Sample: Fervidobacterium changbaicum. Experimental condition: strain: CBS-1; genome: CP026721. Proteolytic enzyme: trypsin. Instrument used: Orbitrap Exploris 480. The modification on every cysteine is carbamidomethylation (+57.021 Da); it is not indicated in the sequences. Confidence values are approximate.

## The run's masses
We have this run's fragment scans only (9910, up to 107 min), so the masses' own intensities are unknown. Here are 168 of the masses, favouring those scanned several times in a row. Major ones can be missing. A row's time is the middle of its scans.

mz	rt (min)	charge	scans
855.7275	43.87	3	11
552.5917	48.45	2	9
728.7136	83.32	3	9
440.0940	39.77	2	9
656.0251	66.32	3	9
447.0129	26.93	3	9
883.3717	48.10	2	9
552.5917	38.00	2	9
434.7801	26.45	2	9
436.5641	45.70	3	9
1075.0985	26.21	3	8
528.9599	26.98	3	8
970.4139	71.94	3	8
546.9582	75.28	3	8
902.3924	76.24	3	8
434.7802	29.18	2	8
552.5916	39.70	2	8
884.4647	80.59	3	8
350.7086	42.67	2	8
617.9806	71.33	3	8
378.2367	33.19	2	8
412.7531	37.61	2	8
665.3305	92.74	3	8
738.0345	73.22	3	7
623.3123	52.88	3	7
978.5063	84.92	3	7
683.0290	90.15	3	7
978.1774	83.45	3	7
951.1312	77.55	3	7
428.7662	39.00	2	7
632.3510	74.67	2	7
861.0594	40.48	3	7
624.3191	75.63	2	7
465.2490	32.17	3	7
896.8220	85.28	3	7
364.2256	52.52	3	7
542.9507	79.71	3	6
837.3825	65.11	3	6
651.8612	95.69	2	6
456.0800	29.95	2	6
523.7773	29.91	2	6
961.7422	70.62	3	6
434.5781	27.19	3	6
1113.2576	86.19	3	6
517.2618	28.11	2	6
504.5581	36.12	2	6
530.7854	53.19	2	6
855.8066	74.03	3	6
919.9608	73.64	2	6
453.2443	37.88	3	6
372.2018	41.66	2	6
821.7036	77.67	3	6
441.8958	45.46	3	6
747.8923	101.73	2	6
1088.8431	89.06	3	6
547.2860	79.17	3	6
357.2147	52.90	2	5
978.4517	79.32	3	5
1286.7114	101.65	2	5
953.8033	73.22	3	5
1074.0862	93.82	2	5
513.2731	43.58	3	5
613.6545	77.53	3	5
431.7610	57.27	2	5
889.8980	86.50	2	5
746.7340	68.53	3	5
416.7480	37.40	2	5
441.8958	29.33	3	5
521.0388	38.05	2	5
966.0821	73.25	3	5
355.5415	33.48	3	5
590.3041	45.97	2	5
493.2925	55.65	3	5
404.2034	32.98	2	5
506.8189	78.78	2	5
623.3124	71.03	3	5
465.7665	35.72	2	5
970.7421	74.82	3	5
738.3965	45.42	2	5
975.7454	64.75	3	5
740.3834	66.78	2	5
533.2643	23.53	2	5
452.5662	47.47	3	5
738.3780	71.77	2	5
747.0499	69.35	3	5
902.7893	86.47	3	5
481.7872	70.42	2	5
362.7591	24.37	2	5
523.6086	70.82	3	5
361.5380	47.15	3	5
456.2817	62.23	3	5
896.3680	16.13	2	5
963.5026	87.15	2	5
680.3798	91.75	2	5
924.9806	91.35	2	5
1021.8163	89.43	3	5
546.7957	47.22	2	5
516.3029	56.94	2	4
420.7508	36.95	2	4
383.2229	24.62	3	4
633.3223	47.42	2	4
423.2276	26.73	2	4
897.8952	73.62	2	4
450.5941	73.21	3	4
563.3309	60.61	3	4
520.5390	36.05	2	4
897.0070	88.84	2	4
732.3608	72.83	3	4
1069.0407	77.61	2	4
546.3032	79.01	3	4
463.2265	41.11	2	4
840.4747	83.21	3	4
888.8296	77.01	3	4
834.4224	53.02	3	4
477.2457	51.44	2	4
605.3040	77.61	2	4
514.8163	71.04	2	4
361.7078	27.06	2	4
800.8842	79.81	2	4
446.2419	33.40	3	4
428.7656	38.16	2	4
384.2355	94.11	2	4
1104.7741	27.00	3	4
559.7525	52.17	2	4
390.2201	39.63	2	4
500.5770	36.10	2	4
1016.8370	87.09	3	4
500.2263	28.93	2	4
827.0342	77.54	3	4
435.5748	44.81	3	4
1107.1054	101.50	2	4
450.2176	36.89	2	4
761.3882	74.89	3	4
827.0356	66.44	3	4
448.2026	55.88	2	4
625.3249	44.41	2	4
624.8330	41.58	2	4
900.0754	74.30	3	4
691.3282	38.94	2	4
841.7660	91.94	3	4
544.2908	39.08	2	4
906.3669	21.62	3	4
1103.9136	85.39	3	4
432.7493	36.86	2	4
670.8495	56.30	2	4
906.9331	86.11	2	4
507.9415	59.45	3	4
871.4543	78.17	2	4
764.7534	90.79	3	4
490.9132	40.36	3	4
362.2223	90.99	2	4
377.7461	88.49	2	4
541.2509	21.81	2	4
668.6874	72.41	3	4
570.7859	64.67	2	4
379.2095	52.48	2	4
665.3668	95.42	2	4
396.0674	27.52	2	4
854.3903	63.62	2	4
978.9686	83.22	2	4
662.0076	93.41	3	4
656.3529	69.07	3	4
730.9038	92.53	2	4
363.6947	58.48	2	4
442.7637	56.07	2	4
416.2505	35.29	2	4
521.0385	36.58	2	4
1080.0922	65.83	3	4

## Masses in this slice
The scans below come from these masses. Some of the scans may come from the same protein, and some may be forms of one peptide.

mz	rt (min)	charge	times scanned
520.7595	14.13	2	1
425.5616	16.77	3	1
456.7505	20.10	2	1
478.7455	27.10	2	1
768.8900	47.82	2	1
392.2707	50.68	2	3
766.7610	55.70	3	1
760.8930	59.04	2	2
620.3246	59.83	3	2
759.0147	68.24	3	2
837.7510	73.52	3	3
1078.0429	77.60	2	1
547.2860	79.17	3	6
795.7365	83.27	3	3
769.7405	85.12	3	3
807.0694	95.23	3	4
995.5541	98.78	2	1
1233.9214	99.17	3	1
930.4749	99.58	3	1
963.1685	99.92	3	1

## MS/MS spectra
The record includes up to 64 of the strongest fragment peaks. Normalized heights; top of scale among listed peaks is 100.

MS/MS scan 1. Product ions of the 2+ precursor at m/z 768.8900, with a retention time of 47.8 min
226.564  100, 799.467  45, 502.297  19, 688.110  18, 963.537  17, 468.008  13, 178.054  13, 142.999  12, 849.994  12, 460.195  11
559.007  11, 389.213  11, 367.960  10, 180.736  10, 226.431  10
Peak assignments: y3 +NQK = 389.213, y4 +L = 502.297, y7 +PTV = 799.467
Assignment: LANEM(ox)YPTVLNQK
P(correct): 90%

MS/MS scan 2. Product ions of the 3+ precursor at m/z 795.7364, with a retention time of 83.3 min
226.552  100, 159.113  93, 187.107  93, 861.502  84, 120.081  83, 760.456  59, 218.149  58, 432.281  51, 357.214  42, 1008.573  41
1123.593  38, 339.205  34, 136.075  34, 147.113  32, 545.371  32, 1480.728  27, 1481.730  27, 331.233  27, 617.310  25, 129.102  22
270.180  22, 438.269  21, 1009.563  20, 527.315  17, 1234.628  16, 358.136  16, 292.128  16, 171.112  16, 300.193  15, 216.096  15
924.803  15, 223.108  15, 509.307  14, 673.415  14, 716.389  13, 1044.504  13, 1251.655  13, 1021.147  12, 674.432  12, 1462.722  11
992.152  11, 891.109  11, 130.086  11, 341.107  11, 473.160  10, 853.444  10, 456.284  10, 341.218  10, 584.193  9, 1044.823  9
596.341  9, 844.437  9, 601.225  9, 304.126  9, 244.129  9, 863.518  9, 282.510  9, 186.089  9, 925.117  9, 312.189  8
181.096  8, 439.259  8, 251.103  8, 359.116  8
Peak assignments: y1 +K = 147.113, y2 +A = 218.149, y3 +L = 331.233, y4 +T = 432.281, y5 +L = 545.371, y7 +SQ = 760.456, y8 +T = 861.502, y9 +F = 1008.573, y10 +D = 1123.593, y11 +Q = 1251.655, y14 +GGD = 1480.728, b2 +SV = 187.107, b3 +L = 300.193, b4 +G = 357.214, b5 +V = 456.284, b6 +A = 527.315, y1-H2O = 129.102, y1-NH3 = 130.086, y11-NH3 = 1234.628, y14-H2O = 1462.722, b4-H2O = 339.205, b5-H2O = 438.269, b6-H2O = 509.307, b7-H2O = 596.341, a2 = 159.113, int(LG) = 171.112, int(QG) = 186.089, int(SQ) = 216.096, int(SY-CO) = 223.108, int(SY) = 251.103, int(VLG) = 270.180, int(YQ) = 292.128, int(LGVA) = 341.218, int(QGGD) = 358.136, F immonium = 120.081, Y immonium = 136.075, y14 13C = 1481.730
Assignment: SVLGVASYQGGDQDFTSQLTLAK
P(correct): 99%

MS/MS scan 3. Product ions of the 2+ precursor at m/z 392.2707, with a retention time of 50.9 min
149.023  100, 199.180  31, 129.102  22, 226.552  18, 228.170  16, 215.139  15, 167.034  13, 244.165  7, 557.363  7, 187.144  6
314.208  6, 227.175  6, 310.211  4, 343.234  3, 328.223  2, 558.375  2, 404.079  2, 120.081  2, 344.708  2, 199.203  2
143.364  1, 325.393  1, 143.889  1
Peak assignments: y2 +KP = 244.165, y3 +V = 343.234, y5 +TI = 557.363, b2 +LI = 227.175, b3 +T = 328.223, b3-H2O = 310.211, a2 = 199.180, int(TIV) = 314.208
Assignment: LITIVKP
P(correct): 60%

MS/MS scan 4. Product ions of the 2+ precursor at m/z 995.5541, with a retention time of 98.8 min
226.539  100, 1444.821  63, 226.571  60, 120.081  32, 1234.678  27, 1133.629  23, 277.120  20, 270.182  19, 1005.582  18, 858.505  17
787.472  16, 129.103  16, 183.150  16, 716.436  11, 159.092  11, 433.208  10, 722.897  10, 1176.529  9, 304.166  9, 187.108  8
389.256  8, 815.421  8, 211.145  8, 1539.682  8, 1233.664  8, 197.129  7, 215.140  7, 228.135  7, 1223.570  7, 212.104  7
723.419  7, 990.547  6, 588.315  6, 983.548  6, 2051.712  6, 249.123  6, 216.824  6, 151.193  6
Peak assignments: y7 = 716.436, y8 +A = 787.472, y9 +A = 858.505, y10 +F = 1005.582, y12 +GA = 1133.629, y13 +T = 1234.678, y15 +PL = 1444.821, y15++ = 722.897, b3 +IGV = 270.182, y1-H2O = 129.103, int(GVF) = 304.166, int(GVFE) = 433.208, F immonium = 120.081
Assignment: IGVFEPLTGAFAAGGQLTLK
P(correct): 90%

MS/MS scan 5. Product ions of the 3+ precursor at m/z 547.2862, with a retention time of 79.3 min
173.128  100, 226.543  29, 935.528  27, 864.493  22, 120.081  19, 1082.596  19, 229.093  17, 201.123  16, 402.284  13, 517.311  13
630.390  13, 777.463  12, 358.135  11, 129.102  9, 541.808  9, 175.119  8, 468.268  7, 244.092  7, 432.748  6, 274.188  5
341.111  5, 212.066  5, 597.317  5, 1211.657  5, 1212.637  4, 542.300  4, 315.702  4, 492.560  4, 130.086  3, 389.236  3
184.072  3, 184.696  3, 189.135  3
Peak assignments: nothing assigned
Assignment: no reliable match

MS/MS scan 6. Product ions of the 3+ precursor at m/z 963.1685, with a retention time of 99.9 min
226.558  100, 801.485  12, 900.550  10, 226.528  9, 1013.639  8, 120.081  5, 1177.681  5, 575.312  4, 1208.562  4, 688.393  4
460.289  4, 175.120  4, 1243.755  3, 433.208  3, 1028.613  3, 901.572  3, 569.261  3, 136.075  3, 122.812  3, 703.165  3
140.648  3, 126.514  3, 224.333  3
Peak assignments: y1 +R = 175.120, y4 +AIT = 460.289, y5 +D = 575.312, y6 +L = 688.393, y7 +I = 801.485, y8 +V = 900.550, y9 +L = 1013.639, b10++ = 569.261, b11 +A = 1208.562, int(LGFD) = 433.208, F immonium = 120.081, Y immonium = 136.075
Assignment: KYNEEPSAFAALGFDAYLVILDAITR
P(correct): 90%

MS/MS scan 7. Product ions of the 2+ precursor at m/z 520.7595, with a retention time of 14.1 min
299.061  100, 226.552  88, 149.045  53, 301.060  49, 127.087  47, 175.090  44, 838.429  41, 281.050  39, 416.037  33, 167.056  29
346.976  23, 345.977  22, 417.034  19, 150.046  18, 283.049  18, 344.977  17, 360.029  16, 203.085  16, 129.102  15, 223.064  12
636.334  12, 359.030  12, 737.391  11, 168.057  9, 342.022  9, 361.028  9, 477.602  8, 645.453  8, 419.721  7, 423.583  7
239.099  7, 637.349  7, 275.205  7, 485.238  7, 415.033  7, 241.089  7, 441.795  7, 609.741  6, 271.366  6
Peak assignments: y2 +KK = 275.205, y5 +EMT = 636.334, y6 +T = 737.391, y7 +T = 838.429, y7++ = 419.721, y8++ +M = 485.238, b2 +AM = 203.085, y1-H2O = 129.102, a2 = 175.090
Assignment: AMTTEMTKK
P(correct): 99%

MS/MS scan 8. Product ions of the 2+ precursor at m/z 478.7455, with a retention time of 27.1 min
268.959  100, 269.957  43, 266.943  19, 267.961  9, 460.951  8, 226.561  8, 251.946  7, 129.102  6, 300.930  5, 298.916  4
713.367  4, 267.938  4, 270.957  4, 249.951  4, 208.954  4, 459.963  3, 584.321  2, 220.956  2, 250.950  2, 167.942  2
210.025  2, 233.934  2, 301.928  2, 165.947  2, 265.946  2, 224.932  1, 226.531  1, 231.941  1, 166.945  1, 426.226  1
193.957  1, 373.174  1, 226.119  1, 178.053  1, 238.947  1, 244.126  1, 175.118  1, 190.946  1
Peak assignments: y1 +R = 175.118, y4 +YVF = 584.321, y5 +E = 713.367, b2 +DK = 244.126, b3 +E = 373.174, b2-H2O = 226.119
Assignment: DKEYVFR
P(correct): 85%

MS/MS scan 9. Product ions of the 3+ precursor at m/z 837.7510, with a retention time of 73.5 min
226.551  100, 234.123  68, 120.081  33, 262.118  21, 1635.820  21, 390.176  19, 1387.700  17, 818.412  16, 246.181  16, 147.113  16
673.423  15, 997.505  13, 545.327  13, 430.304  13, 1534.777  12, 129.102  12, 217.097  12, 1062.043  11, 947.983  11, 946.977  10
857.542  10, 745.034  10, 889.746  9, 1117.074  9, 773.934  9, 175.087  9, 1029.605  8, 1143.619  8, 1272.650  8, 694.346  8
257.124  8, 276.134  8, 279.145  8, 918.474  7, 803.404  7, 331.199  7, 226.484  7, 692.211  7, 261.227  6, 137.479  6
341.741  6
Peak assignments: y1 +K = 147.113, y2 +V = 246.181, y4 +AI = 430.304, y5 +D = 545.327, y6 +K = 673.423, y8 +AI = 857.542, y10 +GD = 1029.605, y11 +N = 1143.619, y13 +DE = 1387.700, y13++ = 694.346, y14 +F = 1534.777, y15 +T = 1635.820, y15++ = 818.412, y17++ +SI = 918.474, y18++ +G = 946.977, y19++ +T = 997.505, b2 +NF = 262.118, b3 +Q = 390.176, y1-H2O = 129.102, a2 = 234.123, int(QGA) = 257.124, int(FQ) = 276.134, F immonium = 120.081
Assignment: NFQGATGSITFDENGDAIKDAIVK
P(correct): 99%

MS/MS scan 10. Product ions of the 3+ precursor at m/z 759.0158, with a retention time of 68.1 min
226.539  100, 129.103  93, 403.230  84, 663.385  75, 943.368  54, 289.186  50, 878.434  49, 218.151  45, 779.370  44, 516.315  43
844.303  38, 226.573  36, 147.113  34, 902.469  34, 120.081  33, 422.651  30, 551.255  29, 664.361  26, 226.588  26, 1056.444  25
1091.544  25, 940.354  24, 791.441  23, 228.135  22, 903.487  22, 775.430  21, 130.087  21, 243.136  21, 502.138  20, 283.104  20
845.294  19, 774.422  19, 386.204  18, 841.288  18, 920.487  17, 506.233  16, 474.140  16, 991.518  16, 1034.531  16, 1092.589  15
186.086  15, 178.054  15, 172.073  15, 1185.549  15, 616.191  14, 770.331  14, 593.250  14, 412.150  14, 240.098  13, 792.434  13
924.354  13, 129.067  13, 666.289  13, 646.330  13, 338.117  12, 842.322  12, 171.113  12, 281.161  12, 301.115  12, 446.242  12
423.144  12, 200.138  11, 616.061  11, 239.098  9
Peak assignments: nothing assigned
Assignment: none found

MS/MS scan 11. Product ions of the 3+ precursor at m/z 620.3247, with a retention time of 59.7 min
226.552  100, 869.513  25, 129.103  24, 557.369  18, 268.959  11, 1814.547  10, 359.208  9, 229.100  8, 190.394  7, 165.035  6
Peak assignments: y5 = 557.369, y8 +PTN = 869.513, b3 +MKV = 359.208, y1-H2O = 129.103
Assignment: MKVPMVGCSPTNPLVTK
P(correct): 60%

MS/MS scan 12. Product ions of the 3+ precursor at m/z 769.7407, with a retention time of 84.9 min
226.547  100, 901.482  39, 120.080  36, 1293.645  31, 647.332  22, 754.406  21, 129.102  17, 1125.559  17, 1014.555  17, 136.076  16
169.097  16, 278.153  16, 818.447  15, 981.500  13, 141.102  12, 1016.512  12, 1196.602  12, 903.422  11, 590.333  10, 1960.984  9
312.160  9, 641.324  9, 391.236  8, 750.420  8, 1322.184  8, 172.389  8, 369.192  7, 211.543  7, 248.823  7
Peak assignments: y2 +MK = 278.153, y3 +I = 391.236, y8 = 818.447, y9 +Y = 981.500, y11 +GS = 1125.559, y12 +A = 1196.602, y13 +P = 1293.645, y13++ = 647.332, b6 = 641.324, b7 +L = 754.406, b8 +F = 901.482, b9 +I = 1014.555, y1-H2O = 129.102, y19-NH3 = 1960.984, b6-H2O++ = 312.160, b7-NH3++ = 369.192, int(PA-CO) = 141.102, int(PA) = 169.097, F immonium = 120.080, Y immonium = 136.076
Assignment: SKNPDVLFIPAGSYGDAALIMK
P(correct): 90%

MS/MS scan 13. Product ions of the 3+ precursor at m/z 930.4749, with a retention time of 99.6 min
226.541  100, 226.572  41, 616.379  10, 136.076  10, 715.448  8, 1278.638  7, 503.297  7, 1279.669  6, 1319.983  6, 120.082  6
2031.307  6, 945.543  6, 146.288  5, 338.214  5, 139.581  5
Peak assignments: y5 = 503.297, y6 +I = 616.379, y7 +V = 715.448, y9 +TE = 945.543, b3-H2O = 338.214, F immonium = 120.082, Y immonium = 136.076
Assignment: LLEEIMQIYTNYGFETEVIAASVR
P(correct): 60%

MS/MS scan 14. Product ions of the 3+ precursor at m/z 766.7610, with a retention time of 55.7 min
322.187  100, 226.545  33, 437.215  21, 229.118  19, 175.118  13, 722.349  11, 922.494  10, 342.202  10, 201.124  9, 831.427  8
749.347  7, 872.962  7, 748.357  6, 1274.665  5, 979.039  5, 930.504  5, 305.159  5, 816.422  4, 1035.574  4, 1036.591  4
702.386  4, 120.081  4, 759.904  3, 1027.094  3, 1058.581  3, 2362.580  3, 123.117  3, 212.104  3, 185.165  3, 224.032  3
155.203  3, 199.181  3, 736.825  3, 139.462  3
Peak assignments: y1 +R = 175.118, y7 = 702.386, y8 +E = 831.427, y9 +V = 930.504, y10 +K = 1058.581, y12 +TD = 1274.665, y15++ +DNK = 816.422, y16++ +L = 872.962, y17++ +V = 922.494, y18++ +I = 979.039, y19++ +L = 1035.574, b2 +VE = 229.118, b3 +L = 342.202, a2 = 201.124
Assignment: VELIVLDNKTDKVEAANAVTR
P(correct): 99%

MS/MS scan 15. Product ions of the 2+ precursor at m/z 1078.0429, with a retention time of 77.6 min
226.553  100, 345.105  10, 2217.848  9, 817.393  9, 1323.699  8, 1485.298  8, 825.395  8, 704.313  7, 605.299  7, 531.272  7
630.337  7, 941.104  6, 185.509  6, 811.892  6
Peak assignments: b6 = 704.313, b7 +L = 817.393
Assignment: FENELALHQSVEADINGLR
P(correct): 35%

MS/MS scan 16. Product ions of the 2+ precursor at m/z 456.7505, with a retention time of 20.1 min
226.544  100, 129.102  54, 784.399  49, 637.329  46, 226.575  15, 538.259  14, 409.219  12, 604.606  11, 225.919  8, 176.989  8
Peak assignments: y3 +AYR = 409.219, y4 +E = 538.259, y5 +V = 637.329, y6 +F = 784.399
Assignment: KFVEAYR
P(correct): 98%

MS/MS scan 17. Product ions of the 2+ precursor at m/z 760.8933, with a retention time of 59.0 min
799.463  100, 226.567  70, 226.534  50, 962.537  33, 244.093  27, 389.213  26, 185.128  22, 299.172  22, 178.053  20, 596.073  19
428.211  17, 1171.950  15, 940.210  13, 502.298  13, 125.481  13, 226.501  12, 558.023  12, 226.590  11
Compared with scan 1, this peptide measures about 15.99 Da lighter. Shared peaks include that scan's y3, y4 and y7.
Peak assignments: y3 +NQK = 389.213, y4 +L = 502.298, y7 +PTV = 799.463, y8 +Y = 962.537, b2 +LA = 185.128, b3 +N = 299.172, b4 +E = 428.211, int(NE) = 244.093
Assignment: LANEMYPTVLNQK
P(correct): 98%

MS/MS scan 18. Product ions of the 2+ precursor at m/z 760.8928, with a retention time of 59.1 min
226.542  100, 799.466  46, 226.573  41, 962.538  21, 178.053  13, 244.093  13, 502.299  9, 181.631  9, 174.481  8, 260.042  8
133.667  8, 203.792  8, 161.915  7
The same precursor as scan 17 and at about the same time. Recurring here: that scan's y4, y7 and y8.
Peak assignments: y4 = 502.299, y7 +PTV = 799.466, y8 +Y = 962.538
Assignment: LANEMYPTVLNQK
P(correct): 90%

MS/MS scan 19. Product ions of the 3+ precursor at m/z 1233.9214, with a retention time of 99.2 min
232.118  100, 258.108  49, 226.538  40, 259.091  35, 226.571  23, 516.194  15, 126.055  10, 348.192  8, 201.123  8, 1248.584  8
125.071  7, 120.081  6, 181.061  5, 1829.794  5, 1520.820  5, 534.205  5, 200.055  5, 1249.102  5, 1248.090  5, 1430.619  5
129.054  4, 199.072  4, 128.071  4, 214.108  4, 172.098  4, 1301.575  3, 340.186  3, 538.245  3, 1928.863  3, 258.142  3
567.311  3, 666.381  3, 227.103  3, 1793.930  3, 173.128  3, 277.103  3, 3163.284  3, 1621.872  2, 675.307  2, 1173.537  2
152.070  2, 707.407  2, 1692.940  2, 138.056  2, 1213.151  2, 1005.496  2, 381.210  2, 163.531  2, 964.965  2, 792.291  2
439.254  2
Peak assignments: y4 = 538.245, y5 +H = 675.307, y11 = 1301.575, y12 +E = 1430.619, y17 = 1829.794, y18 +V = 1928.863, y23++ = 1248.090, b2 +SI = 201.123, b3 +F = 348.192, y2-H2O = 258.142, a2 = 173.128, F immonium = 120.081, y23++ 13C = 1248.584
Assignment: SIFLGGDTWEVPEIVQVGGDAVEGAYFSTHFDEK
P(correct): 90%

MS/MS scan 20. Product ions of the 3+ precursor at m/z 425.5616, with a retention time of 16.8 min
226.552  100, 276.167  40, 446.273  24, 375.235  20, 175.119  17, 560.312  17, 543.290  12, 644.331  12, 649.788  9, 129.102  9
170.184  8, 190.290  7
Peak assignments: y1 +R = 175.119, y2 +T = 276.167, y3 +V = 375.235, y4 +A = 446.273, y5 +N = 560.312, b6 = 644.331, y5-NH3 = 543.290
Assignment: TDKVEAANAVTR
P(correct): 99%

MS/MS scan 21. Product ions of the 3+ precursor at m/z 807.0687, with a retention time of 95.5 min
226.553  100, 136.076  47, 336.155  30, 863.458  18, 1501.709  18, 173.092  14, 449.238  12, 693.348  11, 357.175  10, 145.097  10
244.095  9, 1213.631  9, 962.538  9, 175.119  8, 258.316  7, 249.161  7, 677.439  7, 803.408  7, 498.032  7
Peak assignments: y1 +R = 175.119, y5 = 693.348, y7 +GL = 863.458, y13 = 1501.709, b2 +TA = 173.092, b3 +Y = 336.155, b4 +I = 449.238, a2 = 145.097, int(QD) = 244.095, int(IQD) = 357.175, Y immonium = 136.076
Assignment: TAYIIQDISSDYSVGLAHYFR
P(correct): 45%
Runners-up: TAYILQDISSDYSVGLAHYFR, probability 45%
The I/L forms fit the peaks equally well.

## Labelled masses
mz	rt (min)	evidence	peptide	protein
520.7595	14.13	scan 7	AMTTEMTKK	Branched-chain amino acid ABC transporter substrate-binding protein (A0ABX5QSY0)
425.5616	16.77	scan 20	TDKVEAANAVTR	Branched-chain amino acid ABC transporter substrate-binding protein (A0ABX5QSY0)
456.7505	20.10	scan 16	KFVEAYR	Branched-chain amino acid ABC transporter substrate-binding protein (A0ABX5QSY0)
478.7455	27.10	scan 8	DKEYVFR	Branched-chain amino acid ABC transporter substrate-binding protein (A0ABX5QSY0)
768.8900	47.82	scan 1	LANEM(ox)YPTVLNQK	Branched-chain amino acid ABC transporter substrate-binding protein (A0ABX5QSY0)
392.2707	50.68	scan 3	LITIVKP (uncertain)	Branched-chain amino acid ABC transporter substrate-binding protein (A0ABX5QSY0), if the peptide is right
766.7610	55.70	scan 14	VELIVLDNKTDKVEAANAVTR	Branched-chain amino acid ABC transporter substrate-binding protein (A0ABX5QSY0)
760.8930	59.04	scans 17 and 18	LANEMYPTVLNQK	Branched-chain amino acid ABC transporter substrate-binding protein (A0ABX5QSY0)
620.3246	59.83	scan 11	MKVPMVGCSPTNPLVTK (uncertain)	Branched-chain amino acid ABC transporter substrate-binding protein (A0ABX5QSY0), if the peptide is right
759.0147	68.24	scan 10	unknown	-
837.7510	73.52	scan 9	NFQGATGSITFDENGDAIKDAIVK	Branched-chain amino acid ABC transporter substrate-binding protein (A0ABX5QSY0)
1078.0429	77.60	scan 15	FENELALHQSVEADINGLR (only a guess)	-
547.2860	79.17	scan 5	unknown	-
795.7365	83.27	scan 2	SVLGVASYQGGDQDFTSQLTLAK	Branched-chain amino acid ABC transporter substrate-binding protein (A0ABX5QSY0)
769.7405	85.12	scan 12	SKNPDVLFIPAGSYGDAALIMK	Branched-chain amino acid ABC transporter substrate-binding protein (A0ABX5QSY0)
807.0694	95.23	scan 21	TAYIIQDISSDYSVGLAHYFR (I or L uncertain)	Branched-chain amino acid ABC transporter substrate-binding protein (A0ABX5QSY0)
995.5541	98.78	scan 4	IGVFEPLTGAFAAGGQLTLK	Branched-chain amino acid ABC transporter substrate-binding protein (A0ABX5QSY0)
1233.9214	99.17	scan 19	SIFLGGDTWEVPEIVQVGGDAVEGAYFSTHFDEK	Branched-chain amino acid ABC transporter substrate-binding protein (A0ABX5QSY0)
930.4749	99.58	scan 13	LLEEIMQIYTNYGFETEVIAASVR (uncertain)	-
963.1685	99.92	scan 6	KYNEEPSAFAALGFDAYLVILDAITR	Branched-chain amino acid ABC transporter substrate-binding protein (A0ABX5QSY0)

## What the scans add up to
- Scans 1, 2, 4, 6, 7, 8, 9, 12, 14, 16, 17, 18, 19, 20 and 21: 13 peptides of Branched-chain amino acid ABC transporter substrate-binding protein (CBS1_07665, A0ABX5QSY0). These scans cover residues 23-42, 46-79, 125-131, 155-175, 187-231, 240-288, 290-315 and 333-356 of its 371 residues. Scans 3 and 11 may belong here too.